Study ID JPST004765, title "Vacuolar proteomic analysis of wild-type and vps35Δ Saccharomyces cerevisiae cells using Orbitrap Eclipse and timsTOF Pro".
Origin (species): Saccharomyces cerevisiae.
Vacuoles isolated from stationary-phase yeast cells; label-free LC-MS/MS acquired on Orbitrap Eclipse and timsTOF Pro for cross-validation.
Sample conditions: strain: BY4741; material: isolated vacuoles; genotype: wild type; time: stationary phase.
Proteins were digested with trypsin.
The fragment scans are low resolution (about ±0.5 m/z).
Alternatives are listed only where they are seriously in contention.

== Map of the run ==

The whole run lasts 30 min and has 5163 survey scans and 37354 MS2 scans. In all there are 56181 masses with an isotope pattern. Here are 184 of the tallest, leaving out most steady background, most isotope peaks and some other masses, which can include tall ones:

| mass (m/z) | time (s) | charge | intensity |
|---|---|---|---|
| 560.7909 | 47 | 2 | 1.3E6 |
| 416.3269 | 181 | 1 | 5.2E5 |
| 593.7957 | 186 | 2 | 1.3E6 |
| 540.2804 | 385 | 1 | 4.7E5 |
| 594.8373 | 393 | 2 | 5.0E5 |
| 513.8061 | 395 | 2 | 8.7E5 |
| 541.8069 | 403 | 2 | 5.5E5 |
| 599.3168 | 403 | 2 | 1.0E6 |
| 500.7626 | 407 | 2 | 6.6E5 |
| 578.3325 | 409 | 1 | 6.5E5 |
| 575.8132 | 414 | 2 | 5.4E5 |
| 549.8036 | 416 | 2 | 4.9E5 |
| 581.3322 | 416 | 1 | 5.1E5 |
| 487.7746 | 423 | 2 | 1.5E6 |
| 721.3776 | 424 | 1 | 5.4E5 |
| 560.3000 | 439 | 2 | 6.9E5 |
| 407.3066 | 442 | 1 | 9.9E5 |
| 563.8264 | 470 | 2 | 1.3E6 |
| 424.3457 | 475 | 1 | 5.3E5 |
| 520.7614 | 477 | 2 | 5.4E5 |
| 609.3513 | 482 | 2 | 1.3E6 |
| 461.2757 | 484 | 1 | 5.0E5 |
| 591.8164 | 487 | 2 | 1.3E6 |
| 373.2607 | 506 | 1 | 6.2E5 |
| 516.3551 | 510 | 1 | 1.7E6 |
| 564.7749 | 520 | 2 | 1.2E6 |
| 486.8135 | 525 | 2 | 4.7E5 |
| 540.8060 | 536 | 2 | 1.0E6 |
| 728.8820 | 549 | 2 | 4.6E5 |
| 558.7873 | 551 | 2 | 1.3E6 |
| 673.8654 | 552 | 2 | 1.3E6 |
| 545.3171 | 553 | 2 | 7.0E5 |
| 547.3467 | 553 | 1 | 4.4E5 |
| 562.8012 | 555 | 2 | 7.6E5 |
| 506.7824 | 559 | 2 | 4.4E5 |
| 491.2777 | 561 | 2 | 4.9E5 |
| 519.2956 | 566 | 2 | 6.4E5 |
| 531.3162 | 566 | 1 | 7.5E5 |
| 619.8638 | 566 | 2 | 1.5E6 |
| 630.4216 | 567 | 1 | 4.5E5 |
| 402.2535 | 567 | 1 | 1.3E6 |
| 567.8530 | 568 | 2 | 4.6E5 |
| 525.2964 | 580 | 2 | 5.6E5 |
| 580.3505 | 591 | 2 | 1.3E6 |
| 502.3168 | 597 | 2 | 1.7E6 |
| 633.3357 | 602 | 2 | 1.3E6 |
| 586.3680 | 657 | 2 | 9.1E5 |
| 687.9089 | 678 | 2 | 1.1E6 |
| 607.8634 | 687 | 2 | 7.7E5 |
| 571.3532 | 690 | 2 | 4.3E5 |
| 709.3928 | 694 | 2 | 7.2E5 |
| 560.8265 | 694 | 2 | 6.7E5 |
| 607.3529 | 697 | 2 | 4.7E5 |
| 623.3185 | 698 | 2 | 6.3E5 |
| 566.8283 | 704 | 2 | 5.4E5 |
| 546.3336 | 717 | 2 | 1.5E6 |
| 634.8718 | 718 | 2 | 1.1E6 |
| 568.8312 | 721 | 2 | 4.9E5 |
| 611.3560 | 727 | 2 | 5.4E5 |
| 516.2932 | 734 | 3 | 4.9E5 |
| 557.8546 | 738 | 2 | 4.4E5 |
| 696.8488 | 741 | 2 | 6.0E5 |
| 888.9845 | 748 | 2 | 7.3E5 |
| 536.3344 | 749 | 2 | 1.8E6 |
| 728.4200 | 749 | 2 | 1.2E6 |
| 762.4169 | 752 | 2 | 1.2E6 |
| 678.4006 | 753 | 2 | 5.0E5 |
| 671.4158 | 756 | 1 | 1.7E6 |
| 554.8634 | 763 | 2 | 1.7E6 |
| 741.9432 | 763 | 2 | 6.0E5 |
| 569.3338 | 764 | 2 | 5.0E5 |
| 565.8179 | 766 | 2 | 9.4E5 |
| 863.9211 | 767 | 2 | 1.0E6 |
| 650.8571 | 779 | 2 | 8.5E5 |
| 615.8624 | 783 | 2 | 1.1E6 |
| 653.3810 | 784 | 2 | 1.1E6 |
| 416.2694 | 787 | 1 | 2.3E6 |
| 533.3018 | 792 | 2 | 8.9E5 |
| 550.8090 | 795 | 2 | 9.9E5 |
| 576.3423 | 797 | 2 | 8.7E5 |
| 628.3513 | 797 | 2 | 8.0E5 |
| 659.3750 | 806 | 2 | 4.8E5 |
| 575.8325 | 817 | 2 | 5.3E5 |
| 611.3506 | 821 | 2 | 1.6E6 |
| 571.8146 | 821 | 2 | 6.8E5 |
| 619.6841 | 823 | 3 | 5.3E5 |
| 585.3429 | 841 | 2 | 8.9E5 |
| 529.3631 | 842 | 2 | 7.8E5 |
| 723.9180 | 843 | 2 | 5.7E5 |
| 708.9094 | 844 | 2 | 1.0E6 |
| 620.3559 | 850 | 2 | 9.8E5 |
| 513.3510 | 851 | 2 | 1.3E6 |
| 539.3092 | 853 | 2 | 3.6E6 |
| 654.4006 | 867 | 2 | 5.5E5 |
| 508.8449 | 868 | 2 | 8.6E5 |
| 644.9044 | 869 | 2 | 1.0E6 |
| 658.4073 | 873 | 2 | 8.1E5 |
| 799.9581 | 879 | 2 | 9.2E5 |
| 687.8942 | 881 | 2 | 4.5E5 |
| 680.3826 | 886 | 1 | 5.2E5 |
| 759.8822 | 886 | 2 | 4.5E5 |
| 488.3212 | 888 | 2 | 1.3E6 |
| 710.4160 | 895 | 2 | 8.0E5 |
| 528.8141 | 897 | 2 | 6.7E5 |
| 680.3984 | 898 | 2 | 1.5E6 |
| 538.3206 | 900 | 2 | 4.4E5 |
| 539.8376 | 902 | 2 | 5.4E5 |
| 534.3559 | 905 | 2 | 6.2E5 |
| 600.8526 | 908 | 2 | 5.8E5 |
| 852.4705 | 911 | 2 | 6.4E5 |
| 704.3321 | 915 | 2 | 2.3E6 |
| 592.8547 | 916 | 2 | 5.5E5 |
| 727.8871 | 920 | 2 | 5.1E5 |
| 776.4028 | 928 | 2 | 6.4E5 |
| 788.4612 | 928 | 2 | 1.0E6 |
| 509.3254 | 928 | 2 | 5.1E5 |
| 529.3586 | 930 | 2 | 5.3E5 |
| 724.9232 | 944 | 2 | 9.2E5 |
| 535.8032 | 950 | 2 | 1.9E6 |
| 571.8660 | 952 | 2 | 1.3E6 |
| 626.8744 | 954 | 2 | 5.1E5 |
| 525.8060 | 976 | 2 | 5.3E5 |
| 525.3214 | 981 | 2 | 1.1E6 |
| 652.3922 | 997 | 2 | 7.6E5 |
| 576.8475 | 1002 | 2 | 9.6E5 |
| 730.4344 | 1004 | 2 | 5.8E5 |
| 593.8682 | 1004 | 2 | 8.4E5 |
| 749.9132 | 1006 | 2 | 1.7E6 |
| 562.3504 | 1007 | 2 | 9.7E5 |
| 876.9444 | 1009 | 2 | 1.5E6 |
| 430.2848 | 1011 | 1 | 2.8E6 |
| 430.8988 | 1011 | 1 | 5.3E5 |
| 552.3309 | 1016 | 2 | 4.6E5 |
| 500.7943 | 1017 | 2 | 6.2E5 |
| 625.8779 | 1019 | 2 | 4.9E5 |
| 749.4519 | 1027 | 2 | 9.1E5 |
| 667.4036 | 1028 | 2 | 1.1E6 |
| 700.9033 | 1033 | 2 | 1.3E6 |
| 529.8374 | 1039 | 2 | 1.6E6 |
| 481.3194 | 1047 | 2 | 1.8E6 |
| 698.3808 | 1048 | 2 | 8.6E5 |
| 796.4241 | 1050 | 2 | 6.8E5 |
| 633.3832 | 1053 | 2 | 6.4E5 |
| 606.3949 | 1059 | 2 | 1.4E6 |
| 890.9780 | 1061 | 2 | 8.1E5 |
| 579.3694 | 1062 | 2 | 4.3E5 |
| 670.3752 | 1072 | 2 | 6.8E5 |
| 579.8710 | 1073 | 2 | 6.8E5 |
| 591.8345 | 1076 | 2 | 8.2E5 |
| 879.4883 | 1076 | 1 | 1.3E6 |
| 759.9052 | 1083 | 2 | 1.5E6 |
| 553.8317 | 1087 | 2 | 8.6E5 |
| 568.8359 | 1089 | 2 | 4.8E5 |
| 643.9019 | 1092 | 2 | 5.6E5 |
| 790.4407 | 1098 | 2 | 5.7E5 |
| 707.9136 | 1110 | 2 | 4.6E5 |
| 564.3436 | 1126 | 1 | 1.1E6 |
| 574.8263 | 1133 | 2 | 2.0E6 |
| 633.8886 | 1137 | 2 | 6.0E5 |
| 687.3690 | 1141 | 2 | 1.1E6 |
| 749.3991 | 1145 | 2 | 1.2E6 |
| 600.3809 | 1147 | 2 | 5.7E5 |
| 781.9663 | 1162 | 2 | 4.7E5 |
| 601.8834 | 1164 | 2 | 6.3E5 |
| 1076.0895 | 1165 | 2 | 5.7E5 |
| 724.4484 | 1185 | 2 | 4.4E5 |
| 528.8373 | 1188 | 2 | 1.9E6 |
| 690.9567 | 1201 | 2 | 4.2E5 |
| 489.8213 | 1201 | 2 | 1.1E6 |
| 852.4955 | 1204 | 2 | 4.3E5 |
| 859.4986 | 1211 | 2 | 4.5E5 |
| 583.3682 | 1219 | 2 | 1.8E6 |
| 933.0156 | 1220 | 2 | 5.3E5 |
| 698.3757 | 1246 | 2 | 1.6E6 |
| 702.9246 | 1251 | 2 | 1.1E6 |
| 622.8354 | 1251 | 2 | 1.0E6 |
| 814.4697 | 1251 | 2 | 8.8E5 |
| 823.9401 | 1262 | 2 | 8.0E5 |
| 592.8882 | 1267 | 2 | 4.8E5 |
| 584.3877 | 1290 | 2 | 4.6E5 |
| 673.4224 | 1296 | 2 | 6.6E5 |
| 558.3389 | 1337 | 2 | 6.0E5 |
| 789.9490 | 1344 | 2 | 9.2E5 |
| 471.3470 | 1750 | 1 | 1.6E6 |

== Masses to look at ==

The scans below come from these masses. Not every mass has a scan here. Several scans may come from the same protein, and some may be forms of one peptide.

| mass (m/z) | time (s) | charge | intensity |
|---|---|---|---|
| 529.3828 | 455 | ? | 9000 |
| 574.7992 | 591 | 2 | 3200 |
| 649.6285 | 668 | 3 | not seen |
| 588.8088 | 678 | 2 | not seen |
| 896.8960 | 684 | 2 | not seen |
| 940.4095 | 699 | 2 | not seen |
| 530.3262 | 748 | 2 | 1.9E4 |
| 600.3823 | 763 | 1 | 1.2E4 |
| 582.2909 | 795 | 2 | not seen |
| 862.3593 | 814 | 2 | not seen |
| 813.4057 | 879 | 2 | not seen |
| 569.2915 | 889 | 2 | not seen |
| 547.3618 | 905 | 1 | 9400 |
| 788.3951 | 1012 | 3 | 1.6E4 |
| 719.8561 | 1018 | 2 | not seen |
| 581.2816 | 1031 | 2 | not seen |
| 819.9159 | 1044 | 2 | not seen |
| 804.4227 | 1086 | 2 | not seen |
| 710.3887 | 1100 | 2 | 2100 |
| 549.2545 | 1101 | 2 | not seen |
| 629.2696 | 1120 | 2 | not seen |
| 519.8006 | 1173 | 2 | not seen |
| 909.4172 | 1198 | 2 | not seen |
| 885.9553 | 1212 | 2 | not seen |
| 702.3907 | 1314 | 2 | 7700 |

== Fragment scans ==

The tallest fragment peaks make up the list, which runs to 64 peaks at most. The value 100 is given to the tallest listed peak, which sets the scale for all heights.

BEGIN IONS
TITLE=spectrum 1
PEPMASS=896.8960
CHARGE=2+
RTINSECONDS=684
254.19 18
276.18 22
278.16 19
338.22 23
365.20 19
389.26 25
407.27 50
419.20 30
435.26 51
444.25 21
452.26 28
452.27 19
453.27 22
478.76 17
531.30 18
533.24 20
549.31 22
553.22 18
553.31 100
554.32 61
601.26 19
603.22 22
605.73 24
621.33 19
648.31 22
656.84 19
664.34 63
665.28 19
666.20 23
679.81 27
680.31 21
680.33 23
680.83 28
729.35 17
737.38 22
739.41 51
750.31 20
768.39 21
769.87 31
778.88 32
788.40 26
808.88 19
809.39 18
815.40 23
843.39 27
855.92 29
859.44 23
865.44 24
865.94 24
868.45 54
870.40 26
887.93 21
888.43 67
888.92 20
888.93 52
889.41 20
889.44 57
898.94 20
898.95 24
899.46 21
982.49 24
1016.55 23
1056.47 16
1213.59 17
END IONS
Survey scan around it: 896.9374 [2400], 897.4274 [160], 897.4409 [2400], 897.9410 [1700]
First choice: YGTINDM(ox)NESVTNYR
Estimated confidence: 99%
Fragment matches: y4 (553.31), b6 (664.34), y7 (868.45), y6 (739.41), b4 (435.26), a4 (407.27), y3 (452.26), y11(2+) (679.81), y8 (982.49), y2 (338.22), y14(2+) (815.40), b5 (549.31), precursor-H2O(2+) (887.93), b6 13C (665.28), b5-H2O (531.30)

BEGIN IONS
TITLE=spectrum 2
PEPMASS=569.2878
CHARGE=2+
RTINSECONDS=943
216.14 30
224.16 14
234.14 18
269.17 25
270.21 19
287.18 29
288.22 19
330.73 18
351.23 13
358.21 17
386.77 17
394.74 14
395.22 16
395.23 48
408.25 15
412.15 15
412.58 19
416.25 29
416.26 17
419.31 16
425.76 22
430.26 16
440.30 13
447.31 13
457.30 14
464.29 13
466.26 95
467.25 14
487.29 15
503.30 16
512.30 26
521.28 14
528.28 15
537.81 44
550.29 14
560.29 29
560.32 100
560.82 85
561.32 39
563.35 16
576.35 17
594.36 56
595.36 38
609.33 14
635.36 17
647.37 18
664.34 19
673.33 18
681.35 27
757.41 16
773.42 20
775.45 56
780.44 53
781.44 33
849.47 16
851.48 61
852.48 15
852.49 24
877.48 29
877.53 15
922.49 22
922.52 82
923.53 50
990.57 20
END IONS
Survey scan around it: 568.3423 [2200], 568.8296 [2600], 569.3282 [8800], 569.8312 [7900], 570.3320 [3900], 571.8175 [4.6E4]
First choice: NTAAWHPVIE
Estimated confidence: 99%
Fragment matches: precursor-H2O(2+) (560.32), y8 (922.52), y7 (851.48), y5 (594.36), y6 (780.44), y8 13C (923.53), y6 13C (781.44), b2 (216.14), b3 (287.18), b8 (877.48), b6 (681.35), y9(2+) (512.30), b3-H2O (269.17), b9 (990.57), b6-NH3 (664.34), y5-H2O (576.35), b4 (358.21), y7 13C (852.48), y4 (457.30)

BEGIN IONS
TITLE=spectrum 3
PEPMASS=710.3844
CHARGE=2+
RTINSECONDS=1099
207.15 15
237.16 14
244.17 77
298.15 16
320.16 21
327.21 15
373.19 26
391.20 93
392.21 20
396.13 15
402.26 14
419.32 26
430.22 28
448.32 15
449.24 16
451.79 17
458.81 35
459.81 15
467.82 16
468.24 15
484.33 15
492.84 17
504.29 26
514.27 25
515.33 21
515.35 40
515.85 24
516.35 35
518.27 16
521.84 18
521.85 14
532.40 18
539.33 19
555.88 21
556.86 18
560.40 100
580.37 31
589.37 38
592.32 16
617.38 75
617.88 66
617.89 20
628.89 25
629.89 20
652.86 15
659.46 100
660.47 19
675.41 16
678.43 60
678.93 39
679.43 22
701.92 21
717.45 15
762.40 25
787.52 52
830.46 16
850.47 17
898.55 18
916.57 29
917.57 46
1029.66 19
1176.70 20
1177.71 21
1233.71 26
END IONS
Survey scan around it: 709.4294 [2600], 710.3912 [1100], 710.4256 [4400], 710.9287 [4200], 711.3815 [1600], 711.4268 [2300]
First choice: VPIHIVQELM(ox)GPA
Estimated confidence: 99%
Fragment matches: b6 (659.46), b5 (560.40), y4 (391.20), y3 (244.17), b11(2+) (617.38), b7 (787.52), b9(2+) (515.35), b8(2+) (458.81), b8 (916.57), y4-H2O (373.19), a4 (419.32), b11 (1233.71), y5 (504.29), y10(2+) (555.88), y4 13C (392.21), b10 (1176.70), b6 13C (660.47), b9 (1029.66), b8-H2O (898.55), a5 (532.40)

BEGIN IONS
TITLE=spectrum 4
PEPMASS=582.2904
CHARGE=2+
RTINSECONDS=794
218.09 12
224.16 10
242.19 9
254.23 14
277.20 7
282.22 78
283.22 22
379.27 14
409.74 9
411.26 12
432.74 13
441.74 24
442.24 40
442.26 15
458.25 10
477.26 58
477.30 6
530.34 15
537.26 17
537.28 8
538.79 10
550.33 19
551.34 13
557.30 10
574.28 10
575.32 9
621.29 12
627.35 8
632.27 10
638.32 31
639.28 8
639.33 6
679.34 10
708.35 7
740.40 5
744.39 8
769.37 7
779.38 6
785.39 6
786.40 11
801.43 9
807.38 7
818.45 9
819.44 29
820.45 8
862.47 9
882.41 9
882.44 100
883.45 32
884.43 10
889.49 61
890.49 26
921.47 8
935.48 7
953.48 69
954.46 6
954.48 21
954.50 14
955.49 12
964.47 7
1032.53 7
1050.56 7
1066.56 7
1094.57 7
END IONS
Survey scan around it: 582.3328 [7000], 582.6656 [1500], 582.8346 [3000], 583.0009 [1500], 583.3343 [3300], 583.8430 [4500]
First choice: PIAPFTNM(ox)EK
Estimated confidence: 99%
Fragment matches: y7 (882.44), b3 (282.22), y8 (953.48), y8(2+) (477.26), y7 13C (883.45), y5 (638.32), y7(2+) (441.74), y4 (537.26), a3 (254.23), b4 (379.27), y5-NH3 (621.29), y5 13C (639.28), b6 (627.35), y9 (1066.56), y8-H2O (935.48), y8 13C (954.46), y6 (785.39)

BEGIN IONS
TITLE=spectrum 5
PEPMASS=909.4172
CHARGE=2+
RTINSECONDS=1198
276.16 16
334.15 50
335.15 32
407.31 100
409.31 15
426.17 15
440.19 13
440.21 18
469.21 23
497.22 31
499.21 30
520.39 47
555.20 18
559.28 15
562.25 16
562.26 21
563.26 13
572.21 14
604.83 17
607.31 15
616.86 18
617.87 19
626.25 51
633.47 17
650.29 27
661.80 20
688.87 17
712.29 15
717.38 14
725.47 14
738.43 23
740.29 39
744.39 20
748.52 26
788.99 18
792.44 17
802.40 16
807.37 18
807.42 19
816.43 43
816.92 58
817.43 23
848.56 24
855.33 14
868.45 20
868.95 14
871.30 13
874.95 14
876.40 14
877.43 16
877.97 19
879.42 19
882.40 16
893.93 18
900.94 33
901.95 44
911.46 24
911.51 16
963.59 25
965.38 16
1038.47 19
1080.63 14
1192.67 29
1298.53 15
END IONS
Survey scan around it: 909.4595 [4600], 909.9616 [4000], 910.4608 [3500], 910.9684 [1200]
First choice: ADM(ox)YENDDTNLILFK
Estimated confidence: 99%
Fragment matches: y3 (407.31), b5 (626.25), b3 (334.15), y4 (520.39), y13(2+) (816.43), b6 (740.29), b4 (497.22), y10 (1192.67), y8 (963.59), y7 (848.56), a4 (469.21), y5 (633.47), y2-H2O (276.16), b11 (1298.53), a6 (712.29), b7 (855.33)

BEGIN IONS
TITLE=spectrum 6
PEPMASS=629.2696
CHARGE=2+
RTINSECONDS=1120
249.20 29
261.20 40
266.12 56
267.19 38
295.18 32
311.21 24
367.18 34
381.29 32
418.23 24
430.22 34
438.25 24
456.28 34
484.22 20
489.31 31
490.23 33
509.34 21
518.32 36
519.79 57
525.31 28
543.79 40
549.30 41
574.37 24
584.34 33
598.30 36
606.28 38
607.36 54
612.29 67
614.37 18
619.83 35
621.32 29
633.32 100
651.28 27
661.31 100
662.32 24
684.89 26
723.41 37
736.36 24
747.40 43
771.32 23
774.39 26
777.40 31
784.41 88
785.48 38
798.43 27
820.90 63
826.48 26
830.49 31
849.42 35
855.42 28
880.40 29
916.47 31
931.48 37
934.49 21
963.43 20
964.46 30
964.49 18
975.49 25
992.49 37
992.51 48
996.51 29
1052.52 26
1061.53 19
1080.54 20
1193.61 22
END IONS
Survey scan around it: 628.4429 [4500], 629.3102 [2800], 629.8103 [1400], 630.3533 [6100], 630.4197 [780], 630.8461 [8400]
First choice: FFDNHIFASC(cam)
Estimated confidence: 98%
Fragment matches: b5 (661.31), y2 (266.12), b8 (992.51), b2 (295.18), b6 (774.39), b8-NH3 (975.49), b5 13C (662.32), y4 (484.22), y8 (963.43), b9-H2O (1061.53)

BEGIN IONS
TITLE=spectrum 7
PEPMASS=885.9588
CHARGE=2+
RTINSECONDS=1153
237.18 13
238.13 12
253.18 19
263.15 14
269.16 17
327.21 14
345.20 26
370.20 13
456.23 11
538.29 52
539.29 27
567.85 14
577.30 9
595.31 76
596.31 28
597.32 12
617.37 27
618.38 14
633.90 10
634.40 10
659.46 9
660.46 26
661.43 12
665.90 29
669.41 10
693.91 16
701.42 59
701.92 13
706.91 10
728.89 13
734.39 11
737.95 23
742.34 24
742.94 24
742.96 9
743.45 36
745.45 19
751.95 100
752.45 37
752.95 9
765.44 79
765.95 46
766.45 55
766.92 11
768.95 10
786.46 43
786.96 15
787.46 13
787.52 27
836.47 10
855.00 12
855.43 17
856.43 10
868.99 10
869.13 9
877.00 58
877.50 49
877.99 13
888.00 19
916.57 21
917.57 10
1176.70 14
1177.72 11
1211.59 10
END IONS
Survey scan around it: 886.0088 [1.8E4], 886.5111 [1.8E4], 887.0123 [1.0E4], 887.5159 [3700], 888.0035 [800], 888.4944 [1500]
Compared with scan 3, this peptide measures about 351.15 Da heavier. The peaks in common include that scan's b6, b7, b8 and b10. Shifted by that mass: scan 3's y3 to 595.31 (y6 here), y4 to 742.34 (y7 here), y5 to 855.43 (y8 here).
First choice: VPIHIVQELM(ox)GPATSY
Estimated confidence: 99%
Fragment matches: b14(2+) (751.95), y6 (595.31), b13(2+) (701.42), precursor-H2O(2+) (877.00), y5 (538.29), y6 13C (596.31), b7 (787.52), y7 (742.34), b8 (916.57), y2 (269.16), y8 (855.43), b10 (1176.70), y3 (370.20), b10 13C (1177.72), y8 13C (856.43), y15(2+) (836.47), y11 (1211.59), b8 13C (917.57), y6-H2O (577.30), b6 (659.46)

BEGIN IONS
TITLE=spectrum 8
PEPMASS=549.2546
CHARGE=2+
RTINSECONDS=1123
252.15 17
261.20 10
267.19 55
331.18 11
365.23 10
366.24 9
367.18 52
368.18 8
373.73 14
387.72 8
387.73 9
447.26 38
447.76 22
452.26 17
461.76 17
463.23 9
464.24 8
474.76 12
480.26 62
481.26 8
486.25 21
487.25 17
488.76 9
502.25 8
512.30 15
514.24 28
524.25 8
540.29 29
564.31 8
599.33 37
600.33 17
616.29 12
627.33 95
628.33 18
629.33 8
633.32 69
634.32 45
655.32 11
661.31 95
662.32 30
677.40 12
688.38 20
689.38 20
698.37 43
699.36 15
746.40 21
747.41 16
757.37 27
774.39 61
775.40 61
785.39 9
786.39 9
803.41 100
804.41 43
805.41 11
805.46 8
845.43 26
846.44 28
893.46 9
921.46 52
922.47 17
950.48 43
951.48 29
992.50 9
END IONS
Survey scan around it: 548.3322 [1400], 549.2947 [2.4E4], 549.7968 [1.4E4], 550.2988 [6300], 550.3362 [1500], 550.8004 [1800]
Relative to scan 6, the neutral mass is about 160.03 Da lighter. Shared peaks include that scan's b5, b6 and b8. Shifted by that mass: scan 6's y8 to 803.41 (y7 here).
First choice: FFDNHIFAS
Estimated confidence: 99%
Fragment matches: y7 (803.41), b5 (661.31), b6 (774.39), a2 (267.19), b7 (921.46), y8 (950.48), y7 13C (804.41), b5 13C (662.32), y8 13C (951.48), precursor-H2O(2+) (540.29), b6-NH3 (757.37), a6 (746.40), y6 (688.38), b7 13C (922.47), y7-NH3 (786.39), b8 (992.50), a7 (893.46), y7-H2O (785.39), b4 (524.25), b6(2+) (387.72)

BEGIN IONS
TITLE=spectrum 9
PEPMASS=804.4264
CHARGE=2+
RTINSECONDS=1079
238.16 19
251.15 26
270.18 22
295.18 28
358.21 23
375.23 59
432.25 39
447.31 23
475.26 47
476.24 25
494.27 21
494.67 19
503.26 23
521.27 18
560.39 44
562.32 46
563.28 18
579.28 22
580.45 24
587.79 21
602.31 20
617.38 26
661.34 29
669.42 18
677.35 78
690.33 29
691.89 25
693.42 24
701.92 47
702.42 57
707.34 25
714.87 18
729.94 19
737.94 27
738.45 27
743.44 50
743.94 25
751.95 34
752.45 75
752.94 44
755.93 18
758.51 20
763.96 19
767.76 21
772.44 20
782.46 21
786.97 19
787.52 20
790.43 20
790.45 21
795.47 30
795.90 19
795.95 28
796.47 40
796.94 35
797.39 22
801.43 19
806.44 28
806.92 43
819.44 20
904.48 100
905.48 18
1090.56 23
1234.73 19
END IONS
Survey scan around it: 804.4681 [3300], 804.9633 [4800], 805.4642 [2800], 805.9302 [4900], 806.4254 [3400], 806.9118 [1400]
Relative to scan 7, the neutral mass is about 163.06 Da lighter. Recurring here: that scan's b7 and b14(2+). Shifted by that mass: that scan's y5 to 375.23 (y4 here), y6 to 432.25 (y5 here), y7 to 579.28 (y6 here).
First choice: VPIHIVQELM(ox)GPATS
Estimated confidence: 98%
Fragment matches: y4 (375.23), b5 (560.39), y5 (432.25), b14(2+) (751.95), precursor-H2O(2+) (795.47), b4 (447.31), y6 (579.28), b7 (787.52)

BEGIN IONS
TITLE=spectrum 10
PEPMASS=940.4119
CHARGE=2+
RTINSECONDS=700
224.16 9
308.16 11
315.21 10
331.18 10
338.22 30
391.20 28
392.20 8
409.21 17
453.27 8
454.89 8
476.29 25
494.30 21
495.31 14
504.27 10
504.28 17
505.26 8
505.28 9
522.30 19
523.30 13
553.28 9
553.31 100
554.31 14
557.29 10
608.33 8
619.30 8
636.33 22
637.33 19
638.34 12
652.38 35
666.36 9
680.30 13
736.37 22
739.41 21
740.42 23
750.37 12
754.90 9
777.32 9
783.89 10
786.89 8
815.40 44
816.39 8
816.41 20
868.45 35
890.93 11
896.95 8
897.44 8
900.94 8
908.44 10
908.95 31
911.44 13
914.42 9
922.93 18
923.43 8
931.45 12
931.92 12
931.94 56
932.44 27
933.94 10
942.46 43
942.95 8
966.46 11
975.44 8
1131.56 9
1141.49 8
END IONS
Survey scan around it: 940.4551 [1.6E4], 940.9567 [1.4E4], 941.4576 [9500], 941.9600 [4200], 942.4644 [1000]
Against scan 1, this peptide measures about 87.03 Da heavier. The peaks in common include that scan's y2, y4, y6, y7 and y14(2+). Shifted by that mass: scan 1's b4 to 522.30 (b5 here), b5 to 636.33 (b6 here).
First choice: SYGTINDM(ox)NESVTNYR
Estimated confidence: 99%
Fragment matches: y4 (553.31), y14(2+) (815.40), y5 (652.38), y7 (868.45), y2 (338.22), b4-H2O (391.20), b6 (636.33), y12(2+) (736.37), a5 (494.30), y6 (739.41), b5 (522.30), b4 (409.21), b5-H2O (504.28), y4 13C (554.31), precursor-H2O(2+) (931.45), b3 (308.16), a6 (608.33), b6-NH3 (619.30), b10 (1141.49), y13(2+) (786.89), y15(2+) (896.95)

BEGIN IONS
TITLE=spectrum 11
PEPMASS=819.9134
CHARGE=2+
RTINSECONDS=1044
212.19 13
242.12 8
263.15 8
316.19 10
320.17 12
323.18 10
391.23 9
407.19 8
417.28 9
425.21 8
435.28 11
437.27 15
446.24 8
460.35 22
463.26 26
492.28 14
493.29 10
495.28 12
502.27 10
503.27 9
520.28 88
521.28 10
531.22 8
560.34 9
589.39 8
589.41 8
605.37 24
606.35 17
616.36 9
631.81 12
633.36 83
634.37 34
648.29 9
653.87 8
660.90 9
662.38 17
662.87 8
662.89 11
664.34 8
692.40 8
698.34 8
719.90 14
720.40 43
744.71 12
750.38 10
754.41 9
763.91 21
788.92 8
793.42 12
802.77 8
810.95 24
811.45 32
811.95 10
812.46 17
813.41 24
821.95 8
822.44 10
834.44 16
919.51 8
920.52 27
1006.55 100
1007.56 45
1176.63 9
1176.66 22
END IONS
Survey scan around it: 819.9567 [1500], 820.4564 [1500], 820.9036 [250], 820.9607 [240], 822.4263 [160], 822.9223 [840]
First choice: ISDFGISNDTETIVK
Estimated confidence: 99%
Fragment matches: y9 (1006.55), b5 (520.28), b6 (633.36), y9 13C (1007.56), b7 (720.40), b6 13C (634.37), b4 (463.26), a6 (605.37), precursor-H2O(2+) (810.95), y11 (1176.66), y4 (460.35), y12(2+) (662.38), b8 (834.44), y13(2+) (719.90), a5 (492.28), a4 (435.28), b5-H2O (502.27), b5 13C (521.28), b3 (316.19), y10(2+) (560.34), y5 (589.41), y8 (919.51), a7 (692.40)

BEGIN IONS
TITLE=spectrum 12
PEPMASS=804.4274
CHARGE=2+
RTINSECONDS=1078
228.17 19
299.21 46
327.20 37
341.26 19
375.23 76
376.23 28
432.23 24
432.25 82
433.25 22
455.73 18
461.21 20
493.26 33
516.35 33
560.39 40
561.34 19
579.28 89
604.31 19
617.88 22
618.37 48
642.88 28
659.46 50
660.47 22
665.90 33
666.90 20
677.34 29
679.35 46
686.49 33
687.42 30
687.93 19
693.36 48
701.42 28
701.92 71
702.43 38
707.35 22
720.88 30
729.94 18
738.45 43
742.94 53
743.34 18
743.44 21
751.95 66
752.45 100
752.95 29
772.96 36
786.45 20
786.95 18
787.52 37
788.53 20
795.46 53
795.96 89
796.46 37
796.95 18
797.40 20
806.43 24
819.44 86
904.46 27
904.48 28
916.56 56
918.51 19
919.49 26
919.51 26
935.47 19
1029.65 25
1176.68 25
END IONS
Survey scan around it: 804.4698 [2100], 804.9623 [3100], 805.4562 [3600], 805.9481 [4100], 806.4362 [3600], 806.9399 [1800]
Same precursor as scan 9 and at about the same time. Recurring here: scan 9's b5, b7, b14(2+), y4, y5 and y6.
First choice: VPIHIVQELM(ox)GPATS
Estimated confidence: 99%
Fragment matches: y6 (579.28), y5 (432.25), y4 (375.23), b14(2+) (751.95), b8 (916.56), precursor-H2O(2+) (795.46), b6 (659.46), b5 (560.39), b7 (787.52), b12(2+) (665.90), b13(2+) (701.42), b10 (1176.68), b9 (1029.65), y5 13C (433.25), b6 13C (660.47), b7 13C (788.53), b5 13C (561.34)

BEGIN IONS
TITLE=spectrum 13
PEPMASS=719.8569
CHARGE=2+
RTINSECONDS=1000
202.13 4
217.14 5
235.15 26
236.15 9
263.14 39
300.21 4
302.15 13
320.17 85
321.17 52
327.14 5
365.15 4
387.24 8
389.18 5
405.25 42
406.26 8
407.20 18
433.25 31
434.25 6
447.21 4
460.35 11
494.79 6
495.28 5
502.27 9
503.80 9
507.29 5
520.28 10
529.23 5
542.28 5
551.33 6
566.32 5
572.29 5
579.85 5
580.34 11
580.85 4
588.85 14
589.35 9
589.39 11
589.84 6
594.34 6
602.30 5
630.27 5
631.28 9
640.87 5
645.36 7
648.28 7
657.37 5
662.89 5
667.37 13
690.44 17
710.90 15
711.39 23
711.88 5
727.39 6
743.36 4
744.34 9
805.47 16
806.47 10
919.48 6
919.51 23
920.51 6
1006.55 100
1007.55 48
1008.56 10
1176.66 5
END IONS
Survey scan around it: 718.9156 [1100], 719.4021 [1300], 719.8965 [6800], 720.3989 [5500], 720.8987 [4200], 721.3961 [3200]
Against scan 11, this peptide measures about 200.11 Da lighter. Shared peaks include scan 11's y4, y5, y8, y9 and y11. Shifted by that mass: that scan's b4 to 263.14 (b2 here), b5 to 320.17 (b3 here), b6 to 433.25 (b4 here), b7 to 520.28 (b5 here).
First choice: DFGISNDTETIVK
Estimated confidence: 99%
Fragment matches: y9 (1006.55), b3 (320.17), y9 13C (1007.55), a4 (405.25), b2 (263.14), b4 (433.25), a2 (235.15), y8 (919.51), y6 (690.44), y7 (805.47), precursor-H2O(2+) (710.90), y11(2+) (588.85), b3-H2O (302.15), y5 (589.39), y4 (460.35), b5 (520.28), y7 13C (806.47), y9(2+) (503.80), b5-H2O (502.27), b4 13C (434.25), y8 13C (920.51), y11 (1176.66), y5-NH3 (572.29)

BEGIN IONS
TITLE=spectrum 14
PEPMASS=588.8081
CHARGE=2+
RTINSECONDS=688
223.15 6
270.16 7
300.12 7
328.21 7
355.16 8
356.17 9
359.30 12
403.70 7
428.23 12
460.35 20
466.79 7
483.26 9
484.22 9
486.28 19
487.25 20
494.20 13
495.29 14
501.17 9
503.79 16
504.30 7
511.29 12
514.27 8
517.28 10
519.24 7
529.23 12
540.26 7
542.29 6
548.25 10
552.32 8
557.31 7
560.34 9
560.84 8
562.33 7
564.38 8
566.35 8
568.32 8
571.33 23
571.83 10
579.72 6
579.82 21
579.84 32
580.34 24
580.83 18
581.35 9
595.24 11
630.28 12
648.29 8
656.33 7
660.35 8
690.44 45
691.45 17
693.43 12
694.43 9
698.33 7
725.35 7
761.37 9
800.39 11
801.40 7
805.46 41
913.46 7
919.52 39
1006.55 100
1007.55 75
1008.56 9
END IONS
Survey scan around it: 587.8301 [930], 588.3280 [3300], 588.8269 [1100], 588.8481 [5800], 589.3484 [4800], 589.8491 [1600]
Against scan 13, the neutral mass is about 262.10 Da lighter. Shared peaks include that scan's y4, y6, y7, y8, y9 and y9(2+).
First choice: GISNDTETIVK
Estimated confidence: 99%
Fragment matches: y9 (1006.55), y9 13C (1007.55), y6 (690.44), y7 (805.46), y8 (919.52), precursor-H2O(2+) (579.84), b6-NH3 or y5-H2O (571.33), b5 (487.25), y4 (460.35), y6 13C (691.45), y9(2+) (503.79), y3 (359.30), b8-H2O (800.39), y10(2+) or a6 (560.34), b4-NH3 (355.16), b9-H2O (913.46)

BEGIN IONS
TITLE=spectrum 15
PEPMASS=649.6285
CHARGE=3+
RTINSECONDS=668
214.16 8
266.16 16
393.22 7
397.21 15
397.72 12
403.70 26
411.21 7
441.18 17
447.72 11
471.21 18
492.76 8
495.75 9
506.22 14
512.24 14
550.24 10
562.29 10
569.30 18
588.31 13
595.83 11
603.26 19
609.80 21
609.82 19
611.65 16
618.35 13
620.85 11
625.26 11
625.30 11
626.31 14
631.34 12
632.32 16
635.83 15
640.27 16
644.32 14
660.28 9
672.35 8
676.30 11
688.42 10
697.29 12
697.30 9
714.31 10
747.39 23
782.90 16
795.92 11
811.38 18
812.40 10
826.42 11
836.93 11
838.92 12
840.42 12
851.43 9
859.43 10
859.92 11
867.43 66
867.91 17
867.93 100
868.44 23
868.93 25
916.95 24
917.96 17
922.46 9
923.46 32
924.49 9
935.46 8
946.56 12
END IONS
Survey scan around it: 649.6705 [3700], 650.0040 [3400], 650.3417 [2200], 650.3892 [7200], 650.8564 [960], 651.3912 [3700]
First choice: NVGDNGSHELIVSSEDM(ox)K
Estimated confidence: 90%
Fragment matches: y16(2+) (867.43), y17(2+) (916.95), y7 (811.38), b10(2+) (512.24), b7 (644.32), b12(2+) (618.35), y15(2+) (838.92), y5 (625.30), y7 13C (812.40), b2 (214.16)

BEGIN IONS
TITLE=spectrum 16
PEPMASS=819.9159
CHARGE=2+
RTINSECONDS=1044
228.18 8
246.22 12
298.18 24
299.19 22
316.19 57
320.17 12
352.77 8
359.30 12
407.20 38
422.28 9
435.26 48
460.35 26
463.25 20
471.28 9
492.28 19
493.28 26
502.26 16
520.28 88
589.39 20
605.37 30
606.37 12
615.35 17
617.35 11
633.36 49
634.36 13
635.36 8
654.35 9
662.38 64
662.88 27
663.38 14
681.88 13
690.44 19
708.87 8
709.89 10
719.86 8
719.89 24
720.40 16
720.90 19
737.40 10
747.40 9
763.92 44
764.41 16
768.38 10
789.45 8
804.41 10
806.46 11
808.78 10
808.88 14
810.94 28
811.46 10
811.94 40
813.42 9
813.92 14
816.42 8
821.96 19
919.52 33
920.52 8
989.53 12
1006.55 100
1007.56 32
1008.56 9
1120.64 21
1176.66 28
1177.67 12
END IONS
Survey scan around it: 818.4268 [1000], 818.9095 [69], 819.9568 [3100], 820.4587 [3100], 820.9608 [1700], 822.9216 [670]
Same precursor as scan 11 and at about the same time. Shared peaks include scan 11's b7, y4, y5, y8, y9, y11, y12(2+) and y13(2+).
First choice: ISDFGISNDTETIVK
Estimated confidence: 99%
Fragment matches: y9 (1006.55), b5 (520.28), y12(2+) (662.38), b3 (316.19), b6 (633.36), a4 (435.26), y8 (919.52), y9 13C (1007.56), a6 (605.37), y11 (1176.66), precursor-H2O(2+) (810.94), y4 (460.35), y13(2+) (719.89), b3-H2O (298.18), b4 (463.25), y5 (589.39), y6 (690.44), a5 (492.28), b6-H2O (615.35), b5-H2O (502.26), b7 (720.40), b6 13C (634.36), y11 13C (1177.67), y3 (359.30), y9-NH3 (989.53), y2 (246.22), a8 (806.46), y2-H2O (228.18), y8 13C (920.52), b8-H2O (816.42)

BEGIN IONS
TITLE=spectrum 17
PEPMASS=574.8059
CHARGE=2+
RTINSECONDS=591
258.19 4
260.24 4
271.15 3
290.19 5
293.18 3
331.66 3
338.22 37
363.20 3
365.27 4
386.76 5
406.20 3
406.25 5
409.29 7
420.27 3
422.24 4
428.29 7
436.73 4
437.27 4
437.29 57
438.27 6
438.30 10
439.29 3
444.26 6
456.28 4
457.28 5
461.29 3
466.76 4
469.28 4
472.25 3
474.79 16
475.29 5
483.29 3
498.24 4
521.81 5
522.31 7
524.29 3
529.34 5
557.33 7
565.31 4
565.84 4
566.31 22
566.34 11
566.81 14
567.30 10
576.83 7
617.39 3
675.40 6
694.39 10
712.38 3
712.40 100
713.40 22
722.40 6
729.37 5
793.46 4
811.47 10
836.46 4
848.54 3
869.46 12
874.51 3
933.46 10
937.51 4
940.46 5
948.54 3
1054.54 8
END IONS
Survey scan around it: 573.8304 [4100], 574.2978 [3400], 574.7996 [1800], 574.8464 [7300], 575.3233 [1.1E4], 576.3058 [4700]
First choice: TVHVPGTTVTH
Estimated confidence: 99%
Fragment matches: y7 (712.40), b4 (437.29), b3 (338.22), y7 13C (713.40), y9(2+) (474.79), y7-H2O (694.39), y8 (811.47), a4 (409.29), b4 13C (438.27), y4 (457.28), b9-H2O (874.51), y9 (948.54)

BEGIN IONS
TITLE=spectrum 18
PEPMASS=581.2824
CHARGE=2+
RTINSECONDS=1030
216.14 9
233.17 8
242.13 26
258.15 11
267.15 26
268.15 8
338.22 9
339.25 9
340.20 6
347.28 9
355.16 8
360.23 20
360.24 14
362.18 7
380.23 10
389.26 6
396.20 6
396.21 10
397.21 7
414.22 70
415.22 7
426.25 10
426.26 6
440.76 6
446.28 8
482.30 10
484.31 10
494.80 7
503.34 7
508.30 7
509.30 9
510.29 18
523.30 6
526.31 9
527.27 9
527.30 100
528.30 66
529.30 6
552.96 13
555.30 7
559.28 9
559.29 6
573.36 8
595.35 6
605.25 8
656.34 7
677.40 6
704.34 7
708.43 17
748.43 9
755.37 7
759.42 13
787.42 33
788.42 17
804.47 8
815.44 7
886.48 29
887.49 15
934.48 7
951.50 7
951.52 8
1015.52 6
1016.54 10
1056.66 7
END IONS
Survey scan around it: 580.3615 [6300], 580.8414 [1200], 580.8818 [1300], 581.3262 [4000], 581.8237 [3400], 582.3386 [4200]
First choice: EHFLPYVEQ
Estimated confidence: 98%
Fragment matches: b4 (527.30), b3 (414.22), b6 (787.42), b7 (886.48), b2 (267.15), b6 13C (788.42), b7 13C (887.49), a6 (759.42), y2-H2O (258.15), b3-H2O (396.21), b4-H2O (509.30), y6 (748.43), b3 13C (415.22)

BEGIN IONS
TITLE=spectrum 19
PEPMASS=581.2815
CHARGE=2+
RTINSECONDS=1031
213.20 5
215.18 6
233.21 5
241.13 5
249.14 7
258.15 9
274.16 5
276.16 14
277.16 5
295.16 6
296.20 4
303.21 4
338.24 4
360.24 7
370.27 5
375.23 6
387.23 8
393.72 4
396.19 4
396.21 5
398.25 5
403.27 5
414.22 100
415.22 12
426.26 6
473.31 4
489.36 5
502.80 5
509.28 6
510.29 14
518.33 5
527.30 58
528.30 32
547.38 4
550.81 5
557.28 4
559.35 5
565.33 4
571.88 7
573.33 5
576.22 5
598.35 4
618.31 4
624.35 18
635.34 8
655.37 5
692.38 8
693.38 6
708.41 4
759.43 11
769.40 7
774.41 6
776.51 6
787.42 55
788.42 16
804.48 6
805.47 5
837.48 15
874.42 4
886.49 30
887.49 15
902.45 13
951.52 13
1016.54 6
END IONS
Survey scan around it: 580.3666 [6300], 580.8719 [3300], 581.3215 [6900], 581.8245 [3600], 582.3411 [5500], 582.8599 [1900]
Same precursor as scan 18 and at about the same time. The peaks in common include that scan's b3, b4, b6 and b7.
First choice: EHFLPYVEQ
Estimated confidence: 98%
Fragment matches: b3 (414.22), b4 (527.30), b6 (787.42), b7 (886.49), b5 (624.35), b6 13C (788.42), b7 13C (887.49), y2 (276.16), b4-NH3 (510.29), b3 13C (415.22), a6 (759.43), y2-H2O (258.15), y5 (635.34), b2-H2O (249.14), b6-H2O (769.40), b4-H2O (509.28), y3 (375.23), b3-H2O (396.21), y5-NH3 (618.31)

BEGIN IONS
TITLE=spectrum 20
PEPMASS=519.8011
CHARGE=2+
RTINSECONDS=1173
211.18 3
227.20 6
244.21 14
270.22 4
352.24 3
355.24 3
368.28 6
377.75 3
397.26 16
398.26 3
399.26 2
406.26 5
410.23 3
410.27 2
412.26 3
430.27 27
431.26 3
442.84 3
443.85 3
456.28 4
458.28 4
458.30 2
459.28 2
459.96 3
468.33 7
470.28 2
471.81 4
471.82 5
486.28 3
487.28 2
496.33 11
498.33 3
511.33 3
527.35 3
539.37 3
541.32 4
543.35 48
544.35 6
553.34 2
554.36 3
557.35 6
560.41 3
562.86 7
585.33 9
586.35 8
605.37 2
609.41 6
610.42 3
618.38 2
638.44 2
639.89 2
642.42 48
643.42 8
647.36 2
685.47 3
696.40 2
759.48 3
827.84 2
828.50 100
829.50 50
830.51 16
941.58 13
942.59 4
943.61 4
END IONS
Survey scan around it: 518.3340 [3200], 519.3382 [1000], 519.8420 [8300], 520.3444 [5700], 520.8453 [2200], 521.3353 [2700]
First choice: PIWVLGEPK
Estimated confidence: 99%
Fragment matches: y7 (828.50), y7 13C (829.50), y5 (543.35), y6 (642.42), y4 (430.27), b3 (397.26), y2 (244.21), y8 (941.58), b4 (496.33), y6 13C (643.42), a4 (468.33), y2-NH3 (227.20), y5 13C (544.35), b5 (609.41), y8 13C (942.59), b3 13C (398.26), y3-H2O (355.24), y4-H2O (412.26), y4 13C (431.26), b2 (211.18), a6 (638.44)

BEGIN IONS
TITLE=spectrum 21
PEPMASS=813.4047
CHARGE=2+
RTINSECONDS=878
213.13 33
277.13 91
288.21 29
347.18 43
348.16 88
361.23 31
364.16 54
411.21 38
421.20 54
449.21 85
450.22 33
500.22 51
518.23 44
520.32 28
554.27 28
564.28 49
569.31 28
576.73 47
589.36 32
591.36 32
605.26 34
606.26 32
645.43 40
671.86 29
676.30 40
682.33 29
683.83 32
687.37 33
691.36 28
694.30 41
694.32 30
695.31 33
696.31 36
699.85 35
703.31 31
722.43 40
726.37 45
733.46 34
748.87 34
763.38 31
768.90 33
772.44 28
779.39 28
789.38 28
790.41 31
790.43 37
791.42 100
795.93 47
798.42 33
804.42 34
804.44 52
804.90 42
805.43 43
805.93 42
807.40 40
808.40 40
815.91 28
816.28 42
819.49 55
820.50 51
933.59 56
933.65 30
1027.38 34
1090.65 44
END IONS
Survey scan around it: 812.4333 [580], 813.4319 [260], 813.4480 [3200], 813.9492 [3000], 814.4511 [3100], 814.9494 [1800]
First choice: M(ox)EATSSALSSTANLVK
Estimated confidence: 90%
Fragment matches: b2 (277.13), b3 (348.16), b4 (449.21), y8 (819.49), precursor-H2O(2+) (804.44), b5-H2O (518.23), y11 (1090.65), b7 (694.30), b7-H2O (676.30), b8 (807.40), y6 (645.43), b6-H2O (605.26), b4 13C (450.22), y12(2+) (589.36), a8 (779.39), b8-H2O (789.38)

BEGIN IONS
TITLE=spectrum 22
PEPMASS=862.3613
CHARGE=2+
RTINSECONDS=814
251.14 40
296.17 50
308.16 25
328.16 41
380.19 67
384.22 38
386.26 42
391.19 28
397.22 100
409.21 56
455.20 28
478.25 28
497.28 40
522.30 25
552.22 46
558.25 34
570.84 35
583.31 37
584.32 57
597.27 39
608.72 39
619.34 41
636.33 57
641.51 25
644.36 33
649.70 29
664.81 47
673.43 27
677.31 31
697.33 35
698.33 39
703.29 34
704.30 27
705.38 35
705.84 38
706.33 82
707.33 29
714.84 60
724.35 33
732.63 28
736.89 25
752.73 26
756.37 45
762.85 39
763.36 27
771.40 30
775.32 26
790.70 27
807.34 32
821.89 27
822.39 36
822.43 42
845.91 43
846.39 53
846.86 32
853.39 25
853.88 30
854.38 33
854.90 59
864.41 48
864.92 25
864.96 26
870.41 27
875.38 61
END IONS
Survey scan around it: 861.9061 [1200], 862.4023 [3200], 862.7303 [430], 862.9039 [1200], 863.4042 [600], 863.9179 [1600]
Against scan 10, the neutral mass is about 156.10 Da lighter. Shared peaks include that scan's b3, b4, b5 and b6. Shifted by that mass: scan 10's y4 to 397.22 (y3 here), y6 to 583.31 (y5 here).
First choice: SYGTINDM(ox)NESVTNY
Estimated confidence: 98%
Fragment matches: y3 (397.22), b6 (636.33), b4 (409.21), y2 (296.17), b6-NH3 (619.34), b2 (251.14), y5 (583.31), b4-H2O (391.19), y4-H2O (478.25), a8 (870.41), b3 (308.16), b5 (522.30), precursor-H2O(2+) (853.39)

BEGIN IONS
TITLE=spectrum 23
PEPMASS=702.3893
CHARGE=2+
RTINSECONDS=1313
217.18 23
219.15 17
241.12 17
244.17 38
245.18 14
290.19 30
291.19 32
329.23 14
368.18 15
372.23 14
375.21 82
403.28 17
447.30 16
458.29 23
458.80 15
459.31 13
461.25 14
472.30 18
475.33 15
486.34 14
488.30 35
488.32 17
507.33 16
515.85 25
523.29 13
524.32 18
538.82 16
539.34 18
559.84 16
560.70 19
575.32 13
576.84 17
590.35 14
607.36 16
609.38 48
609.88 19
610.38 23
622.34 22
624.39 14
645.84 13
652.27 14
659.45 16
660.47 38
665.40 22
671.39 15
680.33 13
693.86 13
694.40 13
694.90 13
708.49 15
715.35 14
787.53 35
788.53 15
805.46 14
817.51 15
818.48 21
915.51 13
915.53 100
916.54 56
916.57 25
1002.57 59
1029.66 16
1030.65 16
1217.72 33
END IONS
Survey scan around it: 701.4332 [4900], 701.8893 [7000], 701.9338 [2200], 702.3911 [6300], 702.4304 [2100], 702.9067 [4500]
Relative to scan 3, the neutral mass is about 15.99 Da lighter. Recurring here: scan 3's b6, b7, b9 and y3. Shifted by that mass, divided by the ion's charge: scan 3's b11 to 1217.72, b11(2+) to 609.38, y4 to 375.21, y5 to 488.30.
First choice: VPIHIVQELMGPA
Estimated confidence: 99%
Fragment matches: y4 (375.21), b11(2+) (609.38), y3 (244.17), y5 (488.30), b7 (787.53), b11 (1217.72), b4 (447.30), b9 (1029.66), b6 (659.45), b7 13C (788.53)

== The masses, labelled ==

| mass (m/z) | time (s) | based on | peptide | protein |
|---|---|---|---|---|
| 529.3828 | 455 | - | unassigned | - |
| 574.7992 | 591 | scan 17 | TVHVPGTTVTH | WTM1 |
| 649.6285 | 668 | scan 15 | NVGDNGSHELIVSSEDM(ox)K | SIL1 |
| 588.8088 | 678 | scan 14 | GISNDTETIVK | WTM1 |
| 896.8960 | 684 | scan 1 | YGTINDM(ox)NESVTNYR | ATG22 |
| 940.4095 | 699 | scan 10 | SYGTINDM(ox)NESVTNYR | ATG22 |
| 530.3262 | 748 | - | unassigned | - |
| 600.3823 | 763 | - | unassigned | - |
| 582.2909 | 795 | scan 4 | PIAPFTNM(ox)EK | LYS1 |
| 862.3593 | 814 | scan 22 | SYGTINDM(ox)NESVTNY | ATG22 |
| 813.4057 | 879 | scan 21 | M(ox)EATSSALSSTANLVK | AVT7 |
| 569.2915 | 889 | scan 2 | NTAAWHPVIE | WTM1 |
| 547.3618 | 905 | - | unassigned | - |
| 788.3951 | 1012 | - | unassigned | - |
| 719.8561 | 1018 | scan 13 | DFGISNDTETIVK | WTM1 |
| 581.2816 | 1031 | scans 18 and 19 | EHFLPYVEQ | KAP123 |
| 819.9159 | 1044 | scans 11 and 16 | ISDFGISNDTETIVK | WTM1 |
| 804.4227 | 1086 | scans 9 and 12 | VPIHIVQELM(ox)GPATS | WTM1 |
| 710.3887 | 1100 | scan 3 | VPIHIVQELM(ox)GPA | WTM1 |
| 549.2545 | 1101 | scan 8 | FFDNHIFAS | WTM1 |
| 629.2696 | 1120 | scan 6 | FFDNHIFASC(cam) | WTM1 |
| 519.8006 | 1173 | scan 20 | PIWVLGEPK | WTM1 |
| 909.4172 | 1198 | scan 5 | ADM(ox)YENDDTNLILFK | SIL1 |
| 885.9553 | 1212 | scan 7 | VPIHIVQELM(ox)GPATSY | WTM1 |
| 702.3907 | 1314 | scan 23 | VPIHIVQELMGPA | WTM1 |

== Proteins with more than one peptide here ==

- Scans 1, 10 and 22: 3 peptides of Autophagy-related protein 22 (ATG22, P25568). These scans cover residues 2-17 of its 528 residues.
- Scans 2, 3, 6, 7, 8, 9, 11, 12, 13, 14, 16, 17, 20 and 23: 11 peptides of Transcriptional modulator WTM1 (WTM1, Q12363). These scans cover residues 140-155, 176-190, 217-227, 231-240, 257-265 and 405-414 of its 437 residues.
- Scans 5 and 15: 2 peptides of Nucleotide exchange factor SIL1 (SIL1, Q08199). These scans cover residues 101-118 and 296-310 of its 421 residues.